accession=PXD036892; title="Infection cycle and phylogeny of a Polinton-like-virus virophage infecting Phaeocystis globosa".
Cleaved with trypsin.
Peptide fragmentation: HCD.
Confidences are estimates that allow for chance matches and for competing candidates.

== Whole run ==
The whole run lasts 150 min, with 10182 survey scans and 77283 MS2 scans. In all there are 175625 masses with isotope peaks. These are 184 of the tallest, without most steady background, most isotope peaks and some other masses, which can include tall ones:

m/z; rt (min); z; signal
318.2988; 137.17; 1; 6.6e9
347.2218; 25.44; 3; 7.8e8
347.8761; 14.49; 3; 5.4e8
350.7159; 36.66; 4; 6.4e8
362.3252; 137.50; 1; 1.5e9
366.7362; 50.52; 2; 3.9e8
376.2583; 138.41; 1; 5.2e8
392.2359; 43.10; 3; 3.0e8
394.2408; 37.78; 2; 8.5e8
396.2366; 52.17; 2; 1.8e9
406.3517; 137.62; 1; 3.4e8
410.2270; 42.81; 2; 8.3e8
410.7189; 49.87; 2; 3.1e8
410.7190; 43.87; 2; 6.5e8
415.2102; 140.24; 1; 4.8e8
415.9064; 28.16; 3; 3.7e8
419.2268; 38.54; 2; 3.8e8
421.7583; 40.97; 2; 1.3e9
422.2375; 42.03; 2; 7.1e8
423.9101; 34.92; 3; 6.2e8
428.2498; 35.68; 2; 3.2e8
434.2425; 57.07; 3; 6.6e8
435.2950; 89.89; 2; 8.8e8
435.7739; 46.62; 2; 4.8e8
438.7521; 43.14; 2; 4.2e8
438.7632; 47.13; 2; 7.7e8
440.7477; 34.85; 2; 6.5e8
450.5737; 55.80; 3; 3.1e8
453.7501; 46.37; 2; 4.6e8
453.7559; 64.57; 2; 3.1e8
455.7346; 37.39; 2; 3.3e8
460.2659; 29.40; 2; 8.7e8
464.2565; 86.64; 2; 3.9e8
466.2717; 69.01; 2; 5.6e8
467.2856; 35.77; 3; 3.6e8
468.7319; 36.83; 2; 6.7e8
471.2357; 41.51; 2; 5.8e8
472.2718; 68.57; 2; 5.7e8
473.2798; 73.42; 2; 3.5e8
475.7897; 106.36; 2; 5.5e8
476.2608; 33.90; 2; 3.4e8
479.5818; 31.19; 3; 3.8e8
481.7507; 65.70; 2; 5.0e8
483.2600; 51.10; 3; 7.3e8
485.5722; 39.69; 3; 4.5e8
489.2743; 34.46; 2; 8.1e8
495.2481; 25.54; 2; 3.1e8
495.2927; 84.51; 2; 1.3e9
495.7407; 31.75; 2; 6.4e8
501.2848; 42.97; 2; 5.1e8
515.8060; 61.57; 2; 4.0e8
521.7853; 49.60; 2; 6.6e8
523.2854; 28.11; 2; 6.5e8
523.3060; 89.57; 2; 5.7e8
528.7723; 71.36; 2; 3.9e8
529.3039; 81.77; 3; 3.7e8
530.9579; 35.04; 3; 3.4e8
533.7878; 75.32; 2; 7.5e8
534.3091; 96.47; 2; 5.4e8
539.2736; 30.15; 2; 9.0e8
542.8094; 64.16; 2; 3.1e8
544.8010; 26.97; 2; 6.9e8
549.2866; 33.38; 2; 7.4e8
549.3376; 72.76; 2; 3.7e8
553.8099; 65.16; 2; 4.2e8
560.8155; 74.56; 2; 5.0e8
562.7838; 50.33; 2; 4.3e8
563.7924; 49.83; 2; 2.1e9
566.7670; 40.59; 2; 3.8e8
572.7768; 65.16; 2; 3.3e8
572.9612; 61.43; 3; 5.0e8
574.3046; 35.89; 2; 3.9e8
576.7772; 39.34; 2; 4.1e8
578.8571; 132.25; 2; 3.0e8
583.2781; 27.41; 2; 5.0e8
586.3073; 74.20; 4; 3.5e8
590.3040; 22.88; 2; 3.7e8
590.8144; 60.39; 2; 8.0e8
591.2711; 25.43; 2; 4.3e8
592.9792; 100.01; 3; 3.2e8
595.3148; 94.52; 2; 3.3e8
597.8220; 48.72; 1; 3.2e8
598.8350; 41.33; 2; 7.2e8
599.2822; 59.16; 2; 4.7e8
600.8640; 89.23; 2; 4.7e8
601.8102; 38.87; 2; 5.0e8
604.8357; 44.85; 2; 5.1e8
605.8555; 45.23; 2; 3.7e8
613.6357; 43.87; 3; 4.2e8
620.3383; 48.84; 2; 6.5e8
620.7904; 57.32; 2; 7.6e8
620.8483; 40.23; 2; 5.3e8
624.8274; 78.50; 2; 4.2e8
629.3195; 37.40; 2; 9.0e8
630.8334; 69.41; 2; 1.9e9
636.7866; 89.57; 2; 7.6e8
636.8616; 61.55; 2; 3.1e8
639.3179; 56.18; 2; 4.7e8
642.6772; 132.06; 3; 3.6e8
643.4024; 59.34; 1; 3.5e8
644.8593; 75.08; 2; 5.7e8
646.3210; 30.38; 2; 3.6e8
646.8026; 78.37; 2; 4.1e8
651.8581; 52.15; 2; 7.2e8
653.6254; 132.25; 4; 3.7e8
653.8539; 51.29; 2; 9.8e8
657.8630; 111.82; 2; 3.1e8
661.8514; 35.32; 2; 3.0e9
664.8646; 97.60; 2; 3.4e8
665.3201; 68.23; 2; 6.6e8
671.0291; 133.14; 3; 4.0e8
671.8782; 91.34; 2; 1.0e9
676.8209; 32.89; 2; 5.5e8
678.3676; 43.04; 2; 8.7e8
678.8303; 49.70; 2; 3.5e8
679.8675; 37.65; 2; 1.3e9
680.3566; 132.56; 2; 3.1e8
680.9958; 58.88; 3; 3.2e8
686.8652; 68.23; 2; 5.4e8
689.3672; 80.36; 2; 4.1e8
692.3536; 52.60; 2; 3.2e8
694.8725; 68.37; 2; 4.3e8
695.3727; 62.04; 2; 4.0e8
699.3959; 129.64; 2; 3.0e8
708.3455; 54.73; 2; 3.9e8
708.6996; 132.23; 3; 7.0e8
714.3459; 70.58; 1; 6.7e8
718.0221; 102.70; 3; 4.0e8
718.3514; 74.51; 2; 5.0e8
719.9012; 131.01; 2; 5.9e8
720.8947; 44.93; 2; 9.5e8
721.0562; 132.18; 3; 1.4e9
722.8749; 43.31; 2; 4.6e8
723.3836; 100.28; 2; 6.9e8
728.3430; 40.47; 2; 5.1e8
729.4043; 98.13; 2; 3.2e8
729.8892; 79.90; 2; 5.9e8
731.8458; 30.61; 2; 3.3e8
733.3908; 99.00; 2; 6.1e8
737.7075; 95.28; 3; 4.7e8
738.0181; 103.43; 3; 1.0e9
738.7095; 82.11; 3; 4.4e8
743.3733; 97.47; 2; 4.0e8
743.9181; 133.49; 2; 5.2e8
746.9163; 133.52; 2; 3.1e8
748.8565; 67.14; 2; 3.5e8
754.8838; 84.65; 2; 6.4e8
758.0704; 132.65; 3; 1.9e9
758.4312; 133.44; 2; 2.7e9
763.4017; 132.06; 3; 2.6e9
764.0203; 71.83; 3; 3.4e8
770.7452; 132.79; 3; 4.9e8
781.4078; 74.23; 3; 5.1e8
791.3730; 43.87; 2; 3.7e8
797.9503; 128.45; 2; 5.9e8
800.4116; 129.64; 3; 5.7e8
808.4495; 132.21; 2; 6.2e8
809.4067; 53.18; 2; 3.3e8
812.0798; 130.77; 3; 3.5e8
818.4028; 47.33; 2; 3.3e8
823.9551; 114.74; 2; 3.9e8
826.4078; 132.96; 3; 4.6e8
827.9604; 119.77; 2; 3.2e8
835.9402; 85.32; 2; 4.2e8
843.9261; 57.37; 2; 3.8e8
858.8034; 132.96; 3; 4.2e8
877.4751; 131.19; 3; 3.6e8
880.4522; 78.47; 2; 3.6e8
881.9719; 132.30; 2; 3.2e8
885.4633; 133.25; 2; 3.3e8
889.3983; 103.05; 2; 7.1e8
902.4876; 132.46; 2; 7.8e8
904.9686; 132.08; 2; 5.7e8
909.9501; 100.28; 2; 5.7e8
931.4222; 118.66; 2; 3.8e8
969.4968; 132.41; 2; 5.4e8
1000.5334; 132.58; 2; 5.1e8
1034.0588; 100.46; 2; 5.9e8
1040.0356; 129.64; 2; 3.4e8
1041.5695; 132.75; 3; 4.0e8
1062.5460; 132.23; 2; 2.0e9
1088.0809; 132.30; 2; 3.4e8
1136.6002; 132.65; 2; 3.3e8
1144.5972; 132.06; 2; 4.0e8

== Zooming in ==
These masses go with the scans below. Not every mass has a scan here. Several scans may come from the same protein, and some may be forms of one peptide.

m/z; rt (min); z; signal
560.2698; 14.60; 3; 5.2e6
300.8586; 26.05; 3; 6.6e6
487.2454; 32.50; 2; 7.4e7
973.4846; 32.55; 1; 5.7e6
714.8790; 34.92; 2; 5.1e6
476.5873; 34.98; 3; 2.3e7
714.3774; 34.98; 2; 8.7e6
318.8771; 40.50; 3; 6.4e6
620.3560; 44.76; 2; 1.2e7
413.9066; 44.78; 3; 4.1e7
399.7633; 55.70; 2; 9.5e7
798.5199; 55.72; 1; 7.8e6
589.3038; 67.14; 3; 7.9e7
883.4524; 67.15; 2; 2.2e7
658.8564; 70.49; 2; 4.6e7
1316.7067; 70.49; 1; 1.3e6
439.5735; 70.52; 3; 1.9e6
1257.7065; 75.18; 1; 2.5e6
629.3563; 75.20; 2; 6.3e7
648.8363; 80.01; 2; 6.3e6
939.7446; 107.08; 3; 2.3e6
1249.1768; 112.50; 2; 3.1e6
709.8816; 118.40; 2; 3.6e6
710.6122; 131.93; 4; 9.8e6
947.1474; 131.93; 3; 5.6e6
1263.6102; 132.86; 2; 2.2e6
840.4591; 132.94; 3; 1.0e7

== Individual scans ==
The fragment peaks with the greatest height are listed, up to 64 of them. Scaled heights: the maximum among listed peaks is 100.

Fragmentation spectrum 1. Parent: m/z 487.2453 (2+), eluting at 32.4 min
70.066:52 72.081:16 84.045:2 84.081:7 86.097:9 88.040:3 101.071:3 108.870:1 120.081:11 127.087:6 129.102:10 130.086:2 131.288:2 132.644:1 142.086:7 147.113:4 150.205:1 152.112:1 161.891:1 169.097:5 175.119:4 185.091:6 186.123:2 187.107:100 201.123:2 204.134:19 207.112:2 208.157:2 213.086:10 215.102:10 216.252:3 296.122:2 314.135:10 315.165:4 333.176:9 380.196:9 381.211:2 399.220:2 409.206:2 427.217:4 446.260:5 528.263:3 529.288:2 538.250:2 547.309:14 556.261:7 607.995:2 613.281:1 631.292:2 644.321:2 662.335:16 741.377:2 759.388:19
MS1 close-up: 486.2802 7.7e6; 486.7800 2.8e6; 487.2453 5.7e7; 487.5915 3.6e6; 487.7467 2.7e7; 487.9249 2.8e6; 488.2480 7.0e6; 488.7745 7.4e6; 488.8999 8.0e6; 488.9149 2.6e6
Labelled peaks:
ion	m/z
imm P	70.066
imm V	72.081
imm E-H2O	84.045
imm K-NH3	84.081
imm L/I	86.097
a1+	88.040
y1-H2O+	129.102
y1-NH3+	130.086
y1+	147.113
internal-PD-CO	185.091
y2-H2O+	186.123
a2+	187.107
y2+	204.134
internal-PD	213.086
b2+	215.102
internal-PDT-H2O	296.122
internal-PDT	314.135
y3-H2O+	315.165
y3+	333.176
y7++	380.196
internal-PDTL	427.217
y4+	446.260
y5+	547.309
internal-PDTLE	556.261
internal-PDTLEG	613.281
y6-H2O+	644.321
y6+	662.335
y7-H2O+	741.377
y7+	759.388
Possible sequences: {"DVPDTLEGK": "very strong, 99%"}

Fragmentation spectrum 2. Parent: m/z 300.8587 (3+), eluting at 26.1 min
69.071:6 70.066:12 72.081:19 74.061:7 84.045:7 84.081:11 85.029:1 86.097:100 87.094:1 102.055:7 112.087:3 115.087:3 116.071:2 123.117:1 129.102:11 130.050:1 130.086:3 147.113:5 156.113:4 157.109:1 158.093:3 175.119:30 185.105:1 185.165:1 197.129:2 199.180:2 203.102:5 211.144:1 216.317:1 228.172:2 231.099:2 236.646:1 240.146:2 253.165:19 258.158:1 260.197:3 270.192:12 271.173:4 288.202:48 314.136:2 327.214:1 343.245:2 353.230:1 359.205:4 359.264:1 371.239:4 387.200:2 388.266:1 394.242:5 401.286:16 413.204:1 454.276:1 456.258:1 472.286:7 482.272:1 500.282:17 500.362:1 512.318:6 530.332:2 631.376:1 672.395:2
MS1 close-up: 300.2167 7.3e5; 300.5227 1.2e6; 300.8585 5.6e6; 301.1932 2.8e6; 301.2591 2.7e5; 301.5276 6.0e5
Labelled peaks:
ion	m/z
imm T	74.061
imm E-H2O	84.045
imm L/I	86.097
imm E	102.055
imm R-NH3	112.087
y1-H2O+	157.109
y1-NH3+	158.093
y1+	175.119
internal-TE-CO	203.102
internal-TE	231.099
internal-RT-H2O	240.146
b2-NH3+	253.165
internal-RT	258.158
b2+	270.192
y2-NH3+	271.173
y2+	288.202
a3+	343.245
b3-H2O+	353.230
b3+	371.239
internal-RTE	387.200
y6++	394.242
y3+	401.286
a4+	472.286
b4-H2O+	482.272
b4+	500.282
y4-H2O+	512.318
y4+	530.332
y5+	631.376
Possible sequences: {"LRTEIIR": "very strong, 98%"}

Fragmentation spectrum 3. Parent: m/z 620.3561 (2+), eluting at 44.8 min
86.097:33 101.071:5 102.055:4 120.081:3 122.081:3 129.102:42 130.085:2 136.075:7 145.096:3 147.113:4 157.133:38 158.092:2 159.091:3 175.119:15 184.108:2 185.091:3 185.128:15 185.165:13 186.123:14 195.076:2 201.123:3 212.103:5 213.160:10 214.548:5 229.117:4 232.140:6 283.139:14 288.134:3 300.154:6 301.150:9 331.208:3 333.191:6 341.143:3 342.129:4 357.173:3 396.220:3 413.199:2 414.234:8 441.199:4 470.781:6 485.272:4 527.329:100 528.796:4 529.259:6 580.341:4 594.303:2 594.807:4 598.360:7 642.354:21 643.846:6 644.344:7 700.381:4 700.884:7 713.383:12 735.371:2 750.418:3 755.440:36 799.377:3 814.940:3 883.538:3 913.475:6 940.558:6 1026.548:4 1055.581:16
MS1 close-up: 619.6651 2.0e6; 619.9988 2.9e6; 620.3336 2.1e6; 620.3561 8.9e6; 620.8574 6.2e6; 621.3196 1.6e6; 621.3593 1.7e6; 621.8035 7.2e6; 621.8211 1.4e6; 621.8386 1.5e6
Labelled peaks:
ion	m/z
imm L/I	86.097
a2+	157.133
y1-NH3+	158.092
y1+	175.119
b2+	185.128
internal-GK	186.123
internal-LD-CO	201.123
internal-LD	229.117
y2+	232.140
b3+	300.154
internal-DGK	301.150
y3+	331.208
b4+	357.173
internal-LDGK	414.234
y9++	470.781
b5+	485.272
y5+	527.329
b6-H2O+	580.341
b6+	598.360
y6+	642.354
b7+	713.383
y7+	755.440
y8+	883.538
y9+	940.558
y10+	1055.581
Possible sequences: {"ALDGKLDPVVGR": "weak, 50%", "AIDGKLDPVVGR": "weak, 50%"}

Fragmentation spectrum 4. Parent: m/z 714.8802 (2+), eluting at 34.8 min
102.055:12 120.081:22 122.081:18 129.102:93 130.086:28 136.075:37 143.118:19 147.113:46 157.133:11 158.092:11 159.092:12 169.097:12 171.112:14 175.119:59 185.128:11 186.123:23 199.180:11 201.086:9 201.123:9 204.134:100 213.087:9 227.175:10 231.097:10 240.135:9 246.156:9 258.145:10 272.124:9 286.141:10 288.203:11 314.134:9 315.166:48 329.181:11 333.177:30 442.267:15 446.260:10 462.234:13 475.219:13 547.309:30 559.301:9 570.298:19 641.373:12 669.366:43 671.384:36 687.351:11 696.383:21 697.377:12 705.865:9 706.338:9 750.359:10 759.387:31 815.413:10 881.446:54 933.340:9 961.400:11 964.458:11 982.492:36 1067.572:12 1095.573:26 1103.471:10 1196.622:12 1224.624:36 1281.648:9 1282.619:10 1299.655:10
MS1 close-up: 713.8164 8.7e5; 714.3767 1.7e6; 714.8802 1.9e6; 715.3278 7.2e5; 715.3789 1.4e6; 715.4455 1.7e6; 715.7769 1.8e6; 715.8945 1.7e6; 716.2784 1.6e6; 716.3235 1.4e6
Labelled peaks:
ion	m/z
imm E	102.055
y1-H2O+	129.102
y1-NH3+	130.086
y1+	147.113
a2+	157.133
b2+	185.128
y2-H2O+	186.123
y2+	204.134
internal-PD	213.087
internal-PDT	314.134
y3-H2O+	315.166
y3+	333.177
y4+	446.260
y5+	547.309
b5+	570.298
a6+	641.373
b6+	669.366
prec-NH3++	705.865
y7+	759.387
b8+	881.446
b9+	982.492
b10+	1095.573
a11+	1196.622
b11+	1224.624
b12+	1281.648
Possible sequences: {"IANRDVPDTLEGK as its M+1 isotope": "very strong, 99%"}

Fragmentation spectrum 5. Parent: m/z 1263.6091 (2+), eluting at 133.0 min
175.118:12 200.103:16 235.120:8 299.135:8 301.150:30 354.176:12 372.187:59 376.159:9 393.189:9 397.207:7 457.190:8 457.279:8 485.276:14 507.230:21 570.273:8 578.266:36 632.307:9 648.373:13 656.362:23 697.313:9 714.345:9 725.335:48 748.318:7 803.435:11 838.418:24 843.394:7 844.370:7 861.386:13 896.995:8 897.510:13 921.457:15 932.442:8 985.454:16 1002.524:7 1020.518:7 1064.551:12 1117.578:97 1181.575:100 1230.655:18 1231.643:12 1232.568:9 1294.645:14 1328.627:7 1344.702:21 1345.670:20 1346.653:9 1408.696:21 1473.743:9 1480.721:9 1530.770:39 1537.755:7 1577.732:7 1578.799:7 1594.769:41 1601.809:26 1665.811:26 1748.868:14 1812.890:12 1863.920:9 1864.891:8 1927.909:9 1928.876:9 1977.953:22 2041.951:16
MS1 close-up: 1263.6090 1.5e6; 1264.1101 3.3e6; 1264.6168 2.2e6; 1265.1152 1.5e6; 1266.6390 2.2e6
Labelled peaks:
ion	m/z
y1+	175.118
internal-AQ	200.103
b3+	301.150
b4-H2O+	354.176
b4+	372.187
y2-NH3+	376.159
y2+	393.189
a5+	457.279
b5+	485.276
y3+	507.230
y4+	578.266
b7-NH3+	697.313
b7+	714.345
y5+	725.335
y6+	838.418
b8-H2O+	843.394
b8-NH3+	844.370
y7-CH4SO+	921.457
b9+	932.442
y7+	985.454
y8-CH4SO+	1020.518
y9-CH4SO+	1117.578
y9+	1181.575
y10-CH4SO+	1230.655
b12+	1232.568
y10+	1294.645
b13-NH3+	1328.627
y11-CH4SO+	1344.702
y11+	1408.696
y12-CH4SO+	1473.743
y13-CH4SO+	1530.770
y12+	1537.755
y13-NH3+	1577.732
y13+	1594.769
y14-CH4SO+	1601.809
y14+	1665.811
y15-CH4SO+	1748.868
y15+	1812.890
y16+	1927.909
y17-CH4SO+	1977.953
y17+	2041.951
Possible sequences: {"TAQAINDFAGENLPVM[Oxidation]IFANW[Dioxidation]R": "strong, 90%"}

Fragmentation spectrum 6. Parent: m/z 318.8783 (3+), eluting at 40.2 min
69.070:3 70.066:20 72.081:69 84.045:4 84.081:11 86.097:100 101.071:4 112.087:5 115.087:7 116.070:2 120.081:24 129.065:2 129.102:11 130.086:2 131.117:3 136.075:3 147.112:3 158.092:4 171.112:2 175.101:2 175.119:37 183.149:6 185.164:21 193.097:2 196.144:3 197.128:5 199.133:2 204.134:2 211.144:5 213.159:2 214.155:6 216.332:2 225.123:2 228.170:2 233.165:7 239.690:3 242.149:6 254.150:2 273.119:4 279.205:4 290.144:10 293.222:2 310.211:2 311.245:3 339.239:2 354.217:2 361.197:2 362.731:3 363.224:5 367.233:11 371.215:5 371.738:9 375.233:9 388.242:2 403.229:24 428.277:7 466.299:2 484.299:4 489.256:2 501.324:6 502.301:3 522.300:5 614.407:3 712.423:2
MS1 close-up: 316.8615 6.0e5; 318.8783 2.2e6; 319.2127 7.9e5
Labelled peaks:
ion	m/z
imm V	72.081
imm Q-NH3	84.045
imm L/I	86.097
imm Q	101.071
imm R-NH3	112.087
y1-NH3+	158.092
internal-LG	171.112
y1+	175.119
a2+	185.164
b2+	213.159
internal-IQ-CO	214.155
internal-IQ	242.149
y6-NH3++	363.224
y3-NH3+	371.215
y6++	371.738
y3+	388.242
y7++	428.277
y4-NH3+	484.299
y4+	501.324
y5+	614.407
Possible sequences: {"VIQILGRR": "very strong, 99%"}

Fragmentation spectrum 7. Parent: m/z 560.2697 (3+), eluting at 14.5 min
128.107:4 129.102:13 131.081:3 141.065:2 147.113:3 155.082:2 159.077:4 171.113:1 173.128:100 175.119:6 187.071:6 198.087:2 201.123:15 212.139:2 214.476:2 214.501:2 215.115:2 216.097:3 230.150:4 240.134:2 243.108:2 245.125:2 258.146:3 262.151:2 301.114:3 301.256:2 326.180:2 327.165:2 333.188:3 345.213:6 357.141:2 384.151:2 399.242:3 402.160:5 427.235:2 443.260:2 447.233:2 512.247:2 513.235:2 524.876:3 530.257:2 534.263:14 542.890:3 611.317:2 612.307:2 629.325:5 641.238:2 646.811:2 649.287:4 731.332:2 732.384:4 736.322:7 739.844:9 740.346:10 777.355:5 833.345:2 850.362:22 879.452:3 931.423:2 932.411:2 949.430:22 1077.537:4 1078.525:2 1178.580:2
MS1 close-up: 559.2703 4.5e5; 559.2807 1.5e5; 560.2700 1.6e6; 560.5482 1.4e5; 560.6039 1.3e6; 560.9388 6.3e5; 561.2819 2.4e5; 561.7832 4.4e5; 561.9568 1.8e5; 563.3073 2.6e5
Labelled peaks:
ion	m/z
internal-AS-CO	131.081
internal-AS-H2O	141.065
internal-AS	159.077
internal-LG	171.113
a2+	173.128
y1+	175.119
internal-GE	187.071
internal-NT-H2O	198.087
b2+	201.123
y4-H2O++	215.115
internal-NT	216.097
a3+	230.150
b3-H2O+	240.134
y2-NH3+	245.125
b3+	258.146
y2+	262.151
internal-GEN	301.114
y3+	333.188
internal-GENT	402.160
internal-NTKV	443.260
y4+	447.233
y10-H2O++	530.257
y5+	534.263
y12++	646.811
y6+	649.287
y14-NH3++	731.332
y7+	736.322
y14++	739.844
y14++ isotope	740.346
y8-NH3+	833.345
y8+	850.362
y9-H2O+	931.423
y9-NH3+	932.411
y9+	949.430
y10+	1077.537
y11+	1178.580
Possible sequences: {"SLGENTKVNSDSNASR": "very strong, 99%"}

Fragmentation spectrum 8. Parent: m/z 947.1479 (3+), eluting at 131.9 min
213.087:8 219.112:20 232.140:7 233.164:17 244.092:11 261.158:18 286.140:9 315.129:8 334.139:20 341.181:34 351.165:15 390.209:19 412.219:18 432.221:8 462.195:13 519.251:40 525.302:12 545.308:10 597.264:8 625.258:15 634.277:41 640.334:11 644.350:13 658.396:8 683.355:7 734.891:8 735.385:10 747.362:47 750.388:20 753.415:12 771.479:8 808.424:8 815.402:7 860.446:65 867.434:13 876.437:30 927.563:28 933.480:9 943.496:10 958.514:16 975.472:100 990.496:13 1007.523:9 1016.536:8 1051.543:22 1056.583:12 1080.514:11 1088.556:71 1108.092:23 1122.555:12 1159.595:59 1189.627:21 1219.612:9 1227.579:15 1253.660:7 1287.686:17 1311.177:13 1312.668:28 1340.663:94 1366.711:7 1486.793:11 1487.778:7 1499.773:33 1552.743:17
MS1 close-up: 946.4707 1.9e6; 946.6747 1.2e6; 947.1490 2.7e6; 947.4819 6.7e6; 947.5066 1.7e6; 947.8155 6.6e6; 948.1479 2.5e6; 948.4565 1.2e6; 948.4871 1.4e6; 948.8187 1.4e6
Labelled peaks:
ion	m/z
internal-PD	213.087
b2+	219.112
internal-FL-CO	233.164
internal-DQ	244.092
internal-FL	261.158
internal-ADQ	315.129
b3+	334.139
internal-PDK	341.181
y4+	390.209
internal-PDKA	412.219
b4+	462.195
y5+	519.251
internal-PDKAI	525.302
a5+	597.264
b5+	625.258
y6+	634.277
internal-PDKAID	640.334
y12++	644.350
y7+	747.362
y14++	750.388
y8+	860.446
b15-H2O++	867.434
b15++	876.437
y17++	958.514
y9+	975.472
b17++	990.496
y18-NH3++	1007.523
y19++	1051.543
b9+	1080.514
y10+	1088.556
y20++	1108.092
y11+	1159.595
y21++	1189.627
b10+	1227.579
y22++	1253.660
y12+	1287.686
y23++	1311.177
a11+	1312.668
b11+	1340.663
y14+	1499.773
b13+	1552.743
Possible sequences: {"FADQYIADRFLPDKAIDLIDEAGSR": "very strong, 99%"}

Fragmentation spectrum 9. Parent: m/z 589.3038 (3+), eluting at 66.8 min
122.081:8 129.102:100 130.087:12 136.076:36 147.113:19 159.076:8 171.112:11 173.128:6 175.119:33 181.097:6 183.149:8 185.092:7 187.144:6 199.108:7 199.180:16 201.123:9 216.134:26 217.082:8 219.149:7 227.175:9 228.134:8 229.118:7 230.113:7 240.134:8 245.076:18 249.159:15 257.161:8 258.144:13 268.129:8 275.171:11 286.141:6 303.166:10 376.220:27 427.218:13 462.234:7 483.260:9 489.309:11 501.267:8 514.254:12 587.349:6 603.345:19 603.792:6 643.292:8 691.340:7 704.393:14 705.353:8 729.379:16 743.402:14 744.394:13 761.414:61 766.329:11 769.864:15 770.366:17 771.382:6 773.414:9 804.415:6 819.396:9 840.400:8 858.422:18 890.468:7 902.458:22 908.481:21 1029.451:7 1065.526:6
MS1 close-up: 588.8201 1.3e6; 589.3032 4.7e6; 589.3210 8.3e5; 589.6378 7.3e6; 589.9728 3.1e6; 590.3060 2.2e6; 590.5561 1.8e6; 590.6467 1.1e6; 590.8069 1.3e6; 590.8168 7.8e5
Labelled peaks:
ion	m/z
y1-H2O+	129.102
y1-NH3+	130.087
y1+	147.113
b2-NH3+	199.108
b2+	216.134
y2-H2O+	257.161
y2-NH3+	258.144
y2+	275.171
b3-NH3+	286.141
b3+	303.166
y3+	376.220
internal-PTLD	427.218
b5-H2O+	483.260
b5+	501.267
y5+	603.345
y6+	704.393
b7+	729.379
y7-H2O+	743.402
y7-NH3+	744.394
y7+	761.414
b8+	858.422
y8-H2O+	890.468
y8+	908.481
Possible sequences: {"SKSPTLDEFGTNLTQK": "very strong, 99%"}

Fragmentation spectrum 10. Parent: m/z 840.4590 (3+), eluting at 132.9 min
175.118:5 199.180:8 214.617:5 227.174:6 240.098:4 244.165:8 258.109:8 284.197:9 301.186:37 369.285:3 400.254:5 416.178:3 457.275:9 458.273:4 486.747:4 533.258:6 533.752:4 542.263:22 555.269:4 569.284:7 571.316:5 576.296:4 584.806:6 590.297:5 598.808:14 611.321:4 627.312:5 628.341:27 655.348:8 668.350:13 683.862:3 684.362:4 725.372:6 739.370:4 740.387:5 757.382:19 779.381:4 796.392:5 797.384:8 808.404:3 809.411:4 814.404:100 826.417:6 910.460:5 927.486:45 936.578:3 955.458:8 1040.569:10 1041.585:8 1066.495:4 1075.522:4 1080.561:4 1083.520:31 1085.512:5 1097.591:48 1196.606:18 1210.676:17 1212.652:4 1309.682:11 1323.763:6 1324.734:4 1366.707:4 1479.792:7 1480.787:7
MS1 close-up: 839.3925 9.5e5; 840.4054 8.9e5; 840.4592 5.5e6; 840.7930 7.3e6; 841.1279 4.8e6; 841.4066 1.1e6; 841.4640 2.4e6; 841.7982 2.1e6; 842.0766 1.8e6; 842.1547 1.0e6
Labelled peaks:
ion	m/z
internal-IL-CO	199.180
internal-IL	227.174
internal-EQ-H2O	240.098
y2+	244.165
internal-EQ	258.109
internal-LLG	284.197
y3+	301.186
y4+	400.254
internal-GTEQ	416.178
y5+	457.275
b10-H2O++	533.258
b10-NH3++	533.752
b10++	542.263
b5+	569.284
y6+	571.316
b11-NH3++	590.297
b11++	598.808
y7+	628.341
b12++	655.348
b6+	668.350
b7+	725.372
y8-H2O+	739.370
y8+	757.382
y9-H2O+	796.392
y9-NH3+	797.384
b8-H2O+	808.404
y9+	814.404
b8+	826.417
y10-NH3+	910.460
y10+	927.486
b9+	955.458
y11+	1040.569
b10-NH3+	1066.495
y12-NH3+	1080.561
b10+	1083.520
y12+	1097.591
b11+	1196.606
y13+	1210.676
b12+	1309.682
y14+	1323.763
b14+	1479.792
b14+ isotope	1480.787
Possible sequences: {"LGHNFVGTEQILLGLIGEGNGVGPK": "very strong, 99%"}

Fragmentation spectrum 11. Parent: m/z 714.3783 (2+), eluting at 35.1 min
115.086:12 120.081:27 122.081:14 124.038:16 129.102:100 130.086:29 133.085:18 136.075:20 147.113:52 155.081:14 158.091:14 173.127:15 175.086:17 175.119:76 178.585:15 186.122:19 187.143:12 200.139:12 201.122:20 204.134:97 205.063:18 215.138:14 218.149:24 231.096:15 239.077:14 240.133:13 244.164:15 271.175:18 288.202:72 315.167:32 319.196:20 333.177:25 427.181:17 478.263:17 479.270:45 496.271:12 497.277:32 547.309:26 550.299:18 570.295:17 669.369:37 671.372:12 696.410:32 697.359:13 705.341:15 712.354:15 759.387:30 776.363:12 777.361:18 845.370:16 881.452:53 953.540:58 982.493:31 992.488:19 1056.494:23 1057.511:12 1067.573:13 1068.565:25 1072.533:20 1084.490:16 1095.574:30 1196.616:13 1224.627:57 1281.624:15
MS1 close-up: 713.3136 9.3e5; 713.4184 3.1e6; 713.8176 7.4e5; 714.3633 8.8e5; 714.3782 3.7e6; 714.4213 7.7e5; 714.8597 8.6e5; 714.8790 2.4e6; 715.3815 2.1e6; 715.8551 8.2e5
Against scan 1, the neutral mass is about 454.27 Da heavier. Recurring here: that scan's y1+, y2+, y3+, y5+ and y7+. Moved by the same mass: scan 1's b2+ to 669.369 (b6+ here).
Labelled peaks:
ion	m/z
y1-H2O+	129.102
y1-NH3+	130.086
y1+	147.113
y2-H2O+	186.122
y2+	204.134
a3+	271.175
y3-H2O+	315.167
y3+	333.177
internal-DVPD	427.181
y5+	547.309
b5+	570.295
b6+	669.369
y7+	759.387
b8+	881.452
b9+	982.493
b10+	1095.574
b11+	1224.627
b12+	1281.624
Possible sequences: {"IANRDVPDTLEGK": "very strong, 99%"}

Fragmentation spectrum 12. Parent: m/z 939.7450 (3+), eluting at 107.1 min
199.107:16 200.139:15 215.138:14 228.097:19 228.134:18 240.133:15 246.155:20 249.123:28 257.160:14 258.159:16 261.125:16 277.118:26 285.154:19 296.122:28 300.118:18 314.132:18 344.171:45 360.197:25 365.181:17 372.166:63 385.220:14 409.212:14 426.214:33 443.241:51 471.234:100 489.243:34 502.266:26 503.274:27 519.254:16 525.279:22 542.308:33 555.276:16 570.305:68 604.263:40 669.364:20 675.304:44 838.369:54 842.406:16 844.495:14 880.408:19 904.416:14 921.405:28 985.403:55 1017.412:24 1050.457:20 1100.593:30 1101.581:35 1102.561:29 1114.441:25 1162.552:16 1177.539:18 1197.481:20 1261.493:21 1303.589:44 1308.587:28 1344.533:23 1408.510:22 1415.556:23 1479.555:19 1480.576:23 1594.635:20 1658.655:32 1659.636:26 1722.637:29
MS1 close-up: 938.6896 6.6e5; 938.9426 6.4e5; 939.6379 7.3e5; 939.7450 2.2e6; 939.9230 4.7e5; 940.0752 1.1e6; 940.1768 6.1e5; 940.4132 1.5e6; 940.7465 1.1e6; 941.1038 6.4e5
Labelled peaks:
ion	m/z
y2+	246.155
internal-DPT-H2O	296.122
internal-DPT	314.132
a4+	344.171
y3+	360.197
b4+	372.166
internal-WVV	385.220
a5+	443.241
b5+	471.234
y4+	489.243
a6+	542.308
internal-PTINE	555.276
b6+	570.305
y5+	604.263
b7+	669.364
y6+	675.304
y7+	838.369
y8-CH4SO+	921.405
y8+	985.403
y17++	1017.412
y9+	1114.441
y11+	1408.510
y12-CH4SO+	1415.556
y12+	1479.555
y14+	1722.637
Possible sequences: {"GGAWVVVDPTINEAMM[Dioxidation]EM[Oxidation]YADENAR": "moderate, 65%", "GGAWVVVDPTINEAM[Dioxidation]MEM[Oxidation]YADENAR": "very weak, 25%"}

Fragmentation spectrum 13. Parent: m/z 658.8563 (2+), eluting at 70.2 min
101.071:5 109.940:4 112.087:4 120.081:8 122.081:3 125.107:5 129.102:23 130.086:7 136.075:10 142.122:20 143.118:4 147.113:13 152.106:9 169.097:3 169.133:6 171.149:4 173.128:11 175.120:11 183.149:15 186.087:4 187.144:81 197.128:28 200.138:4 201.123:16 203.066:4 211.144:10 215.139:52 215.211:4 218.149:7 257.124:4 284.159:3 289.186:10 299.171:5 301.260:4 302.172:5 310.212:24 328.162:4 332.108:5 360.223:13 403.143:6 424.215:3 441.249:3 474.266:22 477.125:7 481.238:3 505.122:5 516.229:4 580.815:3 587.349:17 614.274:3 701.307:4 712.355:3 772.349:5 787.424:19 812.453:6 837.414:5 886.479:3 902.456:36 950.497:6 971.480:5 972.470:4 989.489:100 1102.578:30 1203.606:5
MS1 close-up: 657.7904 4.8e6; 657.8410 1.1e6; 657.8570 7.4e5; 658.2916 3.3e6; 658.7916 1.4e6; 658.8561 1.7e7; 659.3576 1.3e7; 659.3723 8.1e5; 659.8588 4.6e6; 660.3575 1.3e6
Labelled peaks:
ion	m/z
y1-H2O+	129.102
y1-NH3+	130.086
y1+	147.113
internal-NA	186.087
a2+	187.144
b2-H2O+	197.128
y2-H2O+	200.138
y2-NH3+	201.123
internal-SD	203.066
b2+	215.139
y2+	218.149
internal-NAA	257.124
internal-TIS-H2O	284.159
y3+	289.186
internal-ALN	299.171
internal-TIS	302.172
b3-H2O+	310.212
internal-NAAA	328.162
internal-SDE	332.108
y4+	360.223
internal-SDEA	403.143
y5+	474.266
y6+	587.349
b7-H2O+	712.355
y8+	787.424
y9+	902.456
y10-H2O+	971.480
y10+	989.489
y11+	1102.578
Possible sequences: {"LTISDEALNAAAK": "very strong, 99%"}

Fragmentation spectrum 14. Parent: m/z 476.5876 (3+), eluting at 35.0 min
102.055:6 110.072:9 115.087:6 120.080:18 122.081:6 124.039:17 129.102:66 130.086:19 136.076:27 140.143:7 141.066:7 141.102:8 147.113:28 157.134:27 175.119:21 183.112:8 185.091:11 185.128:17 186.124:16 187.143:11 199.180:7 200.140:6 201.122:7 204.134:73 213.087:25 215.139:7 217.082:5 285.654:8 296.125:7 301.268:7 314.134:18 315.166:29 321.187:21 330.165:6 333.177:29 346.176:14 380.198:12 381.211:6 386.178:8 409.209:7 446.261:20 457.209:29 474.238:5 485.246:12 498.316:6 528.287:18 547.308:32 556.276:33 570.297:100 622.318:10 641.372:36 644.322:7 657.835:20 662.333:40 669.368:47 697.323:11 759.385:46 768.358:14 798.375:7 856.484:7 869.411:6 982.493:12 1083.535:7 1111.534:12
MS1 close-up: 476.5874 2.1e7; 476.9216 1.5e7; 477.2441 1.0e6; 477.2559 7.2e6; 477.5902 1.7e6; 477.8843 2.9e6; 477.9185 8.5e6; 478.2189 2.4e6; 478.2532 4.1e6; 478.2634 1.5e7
Same neutral mass as scan 11, at another charge and at about the same time. Recurring here: scan 11's b5+, b6+, b9+, y1+, y2+, y3+, y5+ and y7+.
Labelled peaks:
ion	m/z
imm E	102.055
y1-H2O+	129.102
y1-NH3+	130.086
y1+	147.113
a2+	157.134
internal-PD-CO	185.091
b2+	185.128
y2-H2O+	186.124
internal-TL-CO	187.143
y2+	204.134
internal-PD	213.087
internal-TL	215.139
internal-DT	217.082
b5++	285.654
internal-PDT-H2O	296.125
internal-PDT	314.134
y3-H2O+	315.166
internal-DTL	330.165
y3+	333.177
y7++	380.198
internal-NRD	386.178
y4+	446.261
internal-NRDV	485.246
y5+	547.308
b5+	570.297
y11++	622.318
a6+	641.372
y6-H2O+	644.322
y12++	657.835
y6+	662.333
b6+	669.368
y7+	759.385
b9+	982.493
Possible sequences: {"IANRDVPDTLEGK": "very strong, 99%"}

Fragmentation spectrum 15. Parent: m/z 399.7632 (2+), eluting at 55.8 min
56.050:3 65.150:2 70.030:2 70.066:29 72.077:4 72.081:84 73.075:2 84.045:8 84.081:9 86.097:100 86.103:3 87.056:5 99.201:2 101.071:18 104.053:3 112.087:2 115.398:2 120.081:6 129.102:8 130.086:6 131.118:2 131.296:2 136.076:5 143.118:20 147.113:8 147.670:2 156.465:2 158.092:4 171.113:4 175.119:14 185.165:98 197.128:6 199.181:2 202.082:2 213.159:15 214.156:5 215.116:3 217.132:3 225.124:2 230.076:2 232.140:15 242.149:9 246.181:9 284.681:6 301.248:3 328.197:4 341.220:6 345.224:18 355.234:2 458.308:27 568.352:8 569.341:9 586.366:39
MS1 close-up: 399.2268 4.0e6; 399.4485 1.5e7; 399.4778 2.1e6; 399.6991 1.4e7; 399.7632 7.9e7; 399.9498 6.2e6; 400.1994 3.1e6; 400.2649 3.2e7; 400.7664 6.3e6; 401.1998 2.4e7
Compared with scan 6, the neutral mass is about 156.10 Da lighter. The peaks in common include scan 6's b2+ and y1+. Moved by the same mass: that scan's y3+ to 232.140 (y2+ here), y4+ to 345.224 (y3+ here), y5+ to 458.308 (y4+ here).
Labelled peaks:
ion	m/z
imm V	72.081
imm Q-NH3	84.045
imm L/I	86.097
imm Q	101.071
imm R-NH3	112.087
internal-LG-CO	143.118
y1-NH3+	158.092
internal-LG	171.113
y1+	175.119
a2+	185.165
b2+	213.159
internal-IQ-CO	214.156
y2-NH3+	215.116
y2+	232.140
internal-IQ	242.149
y3-NH3+	328.197
b3+	341.220
y3+	345.224
internal-IQI	355.234
y4+	458.308
y5-NH3+	569.341
y5+	586.366
Possible sequences: {"VIQILGR": "strong, 95%"}

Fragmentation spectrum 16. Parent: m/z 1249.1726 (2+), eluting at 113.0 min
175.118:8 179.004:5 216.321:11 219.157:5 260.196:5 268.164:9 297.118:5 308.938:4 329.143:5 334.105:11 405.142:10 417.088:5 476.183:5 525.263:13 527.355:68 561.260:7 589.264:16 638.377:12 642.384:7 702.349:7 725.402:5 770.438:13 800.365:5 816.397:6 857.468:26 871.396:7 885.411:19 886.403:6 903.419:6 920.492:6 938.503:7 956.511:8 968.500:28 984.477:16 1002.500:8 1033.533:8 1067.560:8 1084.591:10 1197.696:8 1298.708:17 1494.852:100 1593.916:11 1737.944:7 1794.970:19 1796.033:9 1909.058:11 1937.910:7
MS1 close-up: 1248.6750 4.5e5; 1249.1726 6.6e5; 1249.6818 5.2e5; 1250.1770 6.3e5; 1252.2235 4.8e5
Labelled peaks: none
Possible sequences: unknown

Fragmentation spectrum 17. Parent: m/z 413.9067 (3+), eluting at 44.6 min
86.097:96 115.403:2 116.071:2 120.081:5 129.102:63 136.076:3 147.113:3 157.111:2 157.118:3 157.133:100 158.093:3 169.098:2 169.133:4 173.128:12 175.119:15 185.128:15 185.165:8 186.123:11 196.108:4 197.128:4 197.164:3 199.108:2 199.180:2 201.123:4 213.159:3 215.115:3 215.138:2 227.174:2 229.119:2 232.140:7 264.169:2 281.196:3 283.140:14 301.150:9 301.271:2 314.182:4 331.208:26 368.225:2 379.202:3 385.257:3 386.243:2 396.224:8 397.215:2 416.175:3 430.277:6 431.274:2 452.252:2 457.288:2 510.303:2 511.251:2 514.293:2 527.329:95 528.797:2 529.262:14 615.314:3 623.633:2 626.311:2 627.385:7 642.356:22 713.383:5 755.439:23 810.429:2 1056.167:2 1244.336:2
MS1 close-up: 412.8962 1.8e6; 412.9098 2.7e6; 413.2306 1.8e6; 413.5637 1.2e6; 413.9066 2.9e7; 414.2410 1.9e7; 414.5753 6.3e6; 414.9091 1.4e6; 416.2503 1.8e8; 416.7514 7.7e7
Labelled peaks:
ion	m/z
imm L/I	86.097
a2+	157.133
y1-NH3+	158.093
internal-PV-CO	169.133
y1+	175.119
b2+	185.128
internal-GK	186.123
internal-PV	197.128
internal-LD-CO	201.123
y2-NH3+	215.115
internal-LD	229.119
y2+	232.140
y5++	264.169
internal-DGK	301.150
y3-NH3+	314.182
y3+	331.208
y4+	430.277
y5-NH3+	510.303
y5+	527.329
y6+	642.356
b7+	713.383
y7+	755.439
b8+	810.429
Possible sequences: {"ALDGKLDPVVGR": "weak, 50%", "AIDGKLDPVVGR": "weak, 50%"}

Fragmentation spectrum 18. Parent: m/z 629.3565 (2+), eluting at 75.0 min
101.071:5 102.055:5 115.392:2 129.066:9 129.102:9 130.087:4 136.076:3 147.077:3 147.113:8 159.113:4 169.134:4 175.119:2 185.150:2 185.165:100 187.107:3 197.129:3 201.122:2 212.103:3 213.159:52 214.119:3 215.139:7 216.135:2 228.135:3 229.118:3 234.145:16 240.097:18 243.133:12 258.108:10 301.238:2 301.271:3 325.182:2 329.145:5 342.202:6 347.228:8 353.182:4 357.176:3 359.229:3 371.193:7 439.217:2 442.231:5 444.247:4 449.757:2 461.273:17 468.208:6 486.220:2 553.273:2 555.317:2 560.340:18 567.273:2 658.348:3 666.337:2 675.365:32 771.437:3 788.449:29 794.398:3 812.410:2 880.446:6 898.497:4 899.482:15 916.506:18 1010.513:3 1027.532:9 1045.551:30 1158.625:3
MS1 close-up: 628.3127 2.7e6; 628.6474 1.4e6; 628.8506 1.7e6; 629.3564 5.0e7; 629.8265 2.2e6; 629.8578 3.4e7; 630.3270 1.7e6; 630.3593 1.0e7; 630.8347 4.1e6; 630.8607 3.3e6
Labelled peaks:
ion	m/z
imm Q	101.071
imm E	102.055
y1-H2O+	129.102
y1-NH3+	130.087
y1+	147.113
a2+	185.165
internal-LS	201.122
b2+	213.159
internal-VN	214.119
internal-LE-CO	215.139
y2-H2O+	216.135
internal-NL	228.135
internal-LD	229.118
y2+	234.145
internal-EQ-H2O	240.097
internal-LE	243.133
internal-EQ	258.108
internal-DVN	329.145
b3+	342.202
y3+	347.228
internal-LEQ-H2O	353.182
internal-QLD	357.176
internal-LEQ	371.193
internal-LDVN	442.231
y4-NH3+	444.247
y8-H2O++	449.757
y4+	461.273
internal-EQLD	486.220
y5+	560.340
y6+	675.365
y7+	788.449
y8-H2O+	898.497
y8-NH3+	899.482
y8+	916.506
y9-H2O+	1027.532
y9+	1045.551
y10+	1158.625
Possible sequences: {"VLEQLDVNLSK": "very strong, 99%"}

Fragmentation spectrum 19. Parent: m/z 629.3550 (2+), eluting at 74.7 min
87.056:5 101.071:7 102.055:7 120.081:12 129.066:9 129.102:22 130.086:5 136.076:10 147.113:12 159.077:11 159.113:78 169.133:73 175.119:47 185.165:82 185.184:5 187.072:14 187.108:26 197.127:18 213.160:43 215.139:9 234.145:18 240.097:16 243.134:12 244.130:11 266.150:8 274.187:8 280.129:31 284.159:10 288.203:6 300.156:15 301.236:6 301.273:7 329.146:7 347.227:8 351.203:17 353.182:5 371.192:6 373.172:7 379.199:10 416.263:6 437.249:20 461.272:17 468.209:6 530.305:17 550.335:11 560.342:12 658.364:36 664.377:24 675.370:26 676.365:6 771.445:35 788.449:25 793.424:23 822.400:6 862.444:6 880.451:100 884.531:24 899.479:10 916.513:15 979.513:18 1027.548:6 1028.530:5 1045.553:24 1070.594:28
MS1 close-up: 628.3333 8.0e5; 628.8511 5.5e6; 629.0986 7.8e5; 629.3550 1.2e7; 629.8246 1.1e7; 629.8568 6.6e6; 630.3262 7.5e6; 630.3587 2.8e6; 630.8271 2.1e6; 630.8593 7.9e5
The same precursor as scan 18 and at about the same time. Recurring here: that scan's y2+, y3+, y4+, y5+, y6+, y7+, y8+ and y9+.
Labelled peaks:
ion	m/z
imm N	87.056
imm Q	101.071
imm E	102.055
y1-H2O+	129.102
y1-NH3+	130.086
y1+	147.113
a2+	185.165
b2+	213.160
y2+	234.145
internal-DVN	329.146
y3+	347.227
internal-LEQ-H2O	353.182
internal-LEQ	371.192
y4+	461.272
y5+	560.342
y6+	675.370
y7+	788.449
y8-NH3+	899.479
y8+	916.513
y9-H2O+	1027.548
y9-NH3+	1028.530
y9+	1045.553
Possible sequences: {"VLEQLDVNLSK": "very strong, 99%"}

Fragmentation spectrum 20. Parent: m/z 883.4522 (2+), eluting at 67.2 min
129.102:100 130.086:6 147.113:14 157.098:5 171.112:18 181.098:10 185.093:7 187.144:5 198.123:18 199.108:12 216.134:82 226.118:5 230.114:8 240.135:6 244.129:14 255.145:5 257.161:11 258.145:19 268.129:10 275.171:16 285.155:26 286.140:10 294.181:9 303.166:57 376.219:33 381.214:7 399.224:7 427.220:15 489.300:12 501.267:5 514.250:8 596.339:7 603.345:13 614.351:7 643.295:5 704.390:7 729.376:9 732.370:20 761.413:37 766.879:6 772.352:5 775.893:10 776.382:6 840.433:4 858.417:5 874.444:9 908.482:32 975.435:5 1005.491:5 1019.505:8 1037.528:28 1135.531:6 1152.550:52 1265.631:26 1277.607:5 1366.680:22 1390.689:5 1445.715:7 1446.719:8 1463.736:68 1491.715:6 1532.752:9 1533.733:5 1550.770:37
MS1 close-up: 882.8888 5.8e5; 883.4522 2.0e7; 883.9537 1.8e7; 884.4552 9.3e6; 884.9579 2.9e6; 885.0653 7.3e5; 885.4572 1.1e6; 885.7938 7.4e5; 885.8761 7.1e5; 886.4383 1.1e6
The same neutral mass as scan 9, in a different charge state and at about the same time. The peaks in common include that scan's b8+, y1+, y2+, y3+, y5+, y6+, y7+ and y8+.
Labelled peaks:
ion	m/z
y1-H2O+	129.102
y1-NH3+	130.086
y1+	147.113
internal-SP-CO	157.098
internal-SP	185.093
b2-H2O+	198.123
b2-NH3+	199.108
b2+	216.134
internal-TQ	230.114
y2-H2O+	257.161
y2-NH3+	258.145
y2+	275.171
b3-H2O+	285.155
b3-NH3+	286.140
b3+	303.166
y3+	376.219
internal-SPTL	399.224
internal-PTLD	427.220
y4+	489.300
b5+	501.267
b6-H2O+	596.339
y5+	603.345
b6+	614.351
y6+	704.390
b7+	729.376
y13++	732.370
y7+	761.413
y14-H2O++	766.879
y14++	775.893
b8+	858.417
prec-H2O++	874.444
y8+	908.482
b9+	1005.491
y9-H2O+	1019.505
y9+	1037.528
y10-NH3+	1135.531
y10+	1152.550
y11+	1265.631
b12+	1277.607
y12+	1366.680
b13+	1390.689
y13-H2O+	1445.715
y13-NH3+	1446.719
y13+	1463.736
b14+	1491.715
y14-H2O+	1532.752
y14-NH3+	1533.733
y14+	1550.770
Possible sequences: {"SKSPTLDEFGTNLTQK": "very strong, 99%"}

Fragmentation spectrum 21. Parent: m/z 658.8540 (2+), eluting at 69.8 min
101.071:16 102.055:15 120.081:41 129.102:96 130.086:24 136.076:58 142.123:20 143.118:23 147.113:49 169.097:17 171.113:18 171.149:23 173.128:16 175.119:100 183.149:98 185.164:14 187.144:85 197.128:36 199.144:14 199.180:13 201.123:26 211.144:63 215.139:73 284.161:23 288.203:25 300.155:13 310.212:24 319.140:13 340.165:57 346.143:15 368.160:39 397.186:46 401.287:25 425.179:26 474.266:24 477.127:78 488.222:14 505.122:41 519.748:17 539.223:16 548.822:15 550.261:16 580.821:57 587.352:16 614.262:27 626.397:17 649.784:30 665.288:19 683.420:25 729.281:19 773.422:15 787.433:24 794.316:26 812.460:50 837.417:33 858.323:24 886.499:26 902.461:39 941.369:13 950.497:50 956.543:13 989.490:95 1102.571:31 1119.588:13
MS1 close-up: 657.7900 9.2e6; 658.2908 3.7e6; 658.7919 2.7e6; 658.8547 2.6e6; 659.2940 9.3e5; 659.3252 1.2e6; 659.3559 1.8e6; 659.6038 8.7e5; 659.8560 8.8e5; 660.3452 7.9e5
The same precursor as scan 13 and at about the same time. Shared peaks include scan 13's b2+, y1+, y5+, y6+, y8+, y9+, y10+ and y11+.
Labelled peaks:
ion	m/z
imm E	102.055
y1-H2O+	129.102
y1-NH3+	130.086
y1+	147.113
a2+	187.144
b2-H2O+	197.128
y2-NH3+	201.123
b2+	215.139
b3-H2O+	310.212
y5+	474.266
y6+	587.352
y8+	787.433
y9+	902.461
y10+	989.490
y11+	1102.571
Possible sequences: {"LTISDEALNAAAK": "very strong, 99%"}

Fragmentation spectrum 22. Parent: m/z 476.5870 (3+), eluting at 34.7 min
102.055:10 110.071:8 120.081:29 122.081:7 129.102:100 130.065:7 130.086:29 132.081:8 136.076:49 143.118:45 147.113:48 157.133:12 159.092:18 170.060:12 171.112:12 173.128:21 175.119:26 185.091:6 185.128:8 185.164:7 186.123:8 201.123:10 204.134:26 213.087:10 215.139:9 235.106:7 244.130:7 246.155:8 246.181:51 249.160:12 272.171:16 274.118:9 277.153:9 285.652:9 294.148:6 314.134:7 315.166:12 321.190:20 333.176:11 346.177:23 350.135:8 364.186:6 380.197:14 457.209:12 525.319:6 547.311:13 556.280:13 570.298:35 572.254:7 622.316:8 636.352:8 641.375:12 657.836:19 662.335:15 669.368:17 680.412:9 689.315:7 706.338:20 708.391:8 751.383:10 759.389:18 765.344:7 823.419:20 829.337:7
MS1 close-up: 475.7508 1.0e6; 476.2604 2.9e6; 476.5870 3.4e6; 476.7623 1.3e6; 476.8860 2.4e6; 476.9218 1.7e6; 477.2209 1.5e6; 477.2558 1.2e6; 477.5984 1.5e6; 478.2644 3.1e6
Same precursor as scan 14 and at about the same time. The peaks in common include scan 14's y2+, y3+, y5+, y6+, y7+, y7++, y11++ and y12++.
Labelled peaks:
ion	m/z
imm E	102.055
y1-H2O+	129.102
y1-NH3+	130.086
y1+	147.113
a2+	157.133
b2+	185.128
y2-H2O+	186.123
y2+	204.134
b5++	285.652
internal-PDT	314.134
y3-H2O+	315.166
y3+	333.176
y7++	380.197
y5+	547.311
b5+	570.298
y11++	622.316
a6+	641.375
y12++	657.836
y6+	662.335
b6+	669.368
y7+	759.389
Possible sequences: {"IANRDVPDTLEGK": "very strong, 99%"}

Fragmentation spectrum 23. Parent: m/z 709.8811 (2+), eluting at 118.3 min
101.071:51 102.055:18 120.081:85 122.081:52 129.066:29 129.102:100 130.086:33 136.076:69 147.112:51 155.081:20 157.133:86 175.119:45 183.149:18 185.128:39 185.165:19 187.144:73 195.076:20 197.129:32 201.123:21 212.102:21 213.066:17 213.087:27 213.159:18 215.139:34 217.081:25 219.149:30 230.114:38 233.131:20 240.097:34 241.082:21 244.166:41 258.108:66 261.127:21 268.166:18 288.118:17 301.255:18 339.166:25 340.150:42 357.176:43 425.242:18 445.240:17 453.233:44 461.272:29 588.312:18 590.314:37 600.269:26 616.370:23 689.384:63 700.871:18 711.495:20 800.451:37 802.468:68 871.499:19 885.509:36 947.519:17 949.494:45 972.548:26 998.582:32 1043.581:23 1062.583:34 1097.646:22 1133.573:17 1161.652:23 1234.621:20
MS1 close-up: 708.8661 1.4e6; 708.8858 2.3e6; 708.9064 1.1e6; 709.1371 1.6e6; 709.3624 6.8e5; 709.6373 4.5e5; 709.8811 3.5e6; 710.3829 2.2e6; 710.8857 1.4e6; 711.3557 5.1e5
Labelled peaks:
ion	m/z
imm E	102.055
imm F	120.081
y1-H2O+	129.102
y1-NH3+	130.086
y1+	147.112
a2+	157.133
b2+	185.128
y2+	244.166
b3-H2O+	268.166
internal-TDA	288.118
y4+	445.240
prec-H2O++	700.871
y7+	800.451
y8+	947.519
y10+	1133.573
y11+	1234.621
Possible sequences: {"AITDAFELLSNPK": "very strong, 99%"}

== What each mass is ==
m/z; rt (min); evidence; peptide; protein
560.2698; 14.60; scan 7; SLGENTKVNSDSNASR; clpC
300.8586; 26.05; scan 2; LRTEIIR; clpC
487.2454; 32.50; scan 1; DVPDTLEGK; clpC
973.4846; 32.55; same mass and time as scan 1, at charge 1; DVPDTLEGK; clpC
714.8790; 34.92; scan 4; IANRDVPDTLEGK as its M+1 isotope; clpC
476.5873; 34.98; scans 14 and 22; IANRDVPDTLEGK; clpC
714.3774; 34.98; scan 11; IANRDVPDTLEGK; clpC
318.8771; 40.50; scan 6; VIQILGRR; clpC
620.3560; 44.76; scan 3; ALDGKLDPVVGR (I or L uncertain); clpC
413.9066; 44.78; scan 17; ALDGKLDPVVGR (I or L uncertain); clpC
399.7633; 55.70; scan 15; VIQILGR; clpC
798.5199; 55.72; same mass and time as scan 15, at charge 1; VIQILGR; clpC
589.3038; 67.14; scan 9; SKSPTLDEFGTNLTQK; clpC
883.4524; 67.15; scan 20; SKSPTLDEFGTNLTQK; clpC
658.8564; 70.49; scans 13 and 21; LTISDEALNAAAK; clpC
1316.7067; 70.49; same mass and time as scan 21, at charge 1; LTISDEALNAAAK; clpC
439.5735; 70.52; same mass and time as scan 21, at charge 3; LTISDEALNAAAK; clpC
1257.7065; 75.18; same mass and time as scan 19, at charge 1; VLEQLDVNLSK; clpC
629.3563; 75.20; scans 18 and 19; VLEQLDVNLSK; clpC
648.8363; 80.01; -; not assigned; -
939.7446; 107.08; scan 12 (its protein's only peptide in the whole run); GGAWVVVDPTINEAMM[Dioxidation]EM[Oxidation]YADENAR (site uncertain); Acetyl-CoA carboxylase (A0A7S0HNJ0) (rests on one peptide)
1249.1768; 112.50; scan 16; not assigned; -
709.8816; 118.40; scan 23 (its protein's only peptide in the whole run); AITDAFELLSNPK; J domain-containing protein (A0A7S0HBW0) (rests on one peptide)
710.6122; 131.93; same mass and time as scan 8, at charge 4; FADQYIADRFLPDKAIDLIDEAGSR; clpC
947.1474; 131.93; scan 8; FADQYIADRFLPDKAIDLIDEAGSR; clpC
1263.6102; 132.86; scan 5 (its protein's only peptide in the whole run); TAQAINDFAGENLPVM[Oxidation]IFANW[Dioxidation]R; Acetyl-CoA carboxylase (A0A7S0HNJ0) (rests on one peptide)
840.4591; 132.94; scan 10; LGHNFVGTEQILLGLIGEGNGVGPK; clpC

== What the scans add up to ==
- Scans 1, 2, 3, 4, 6, 7, 8, 9, 10, 11, 13, 14, 15, 17, 18, 19, 20, 21 and 22: 12 peptides of Clp protease ATP binding subunit (clpC, R9ZTU6, Phaeocystis globosa). These scans cover residues 23-47, 123-184, 191-198, 224-236 and 363-400 of its 830 residues.
- Scans 5 and 12: 2 peptides of Acetyl-CoA carboxylase (PANT1444_LOCUS14218, A0A7S0HNJ0, Phaeocystis antarctica). These scans cover residues 1928-1949 and 1992-2016 of its 2212 residues.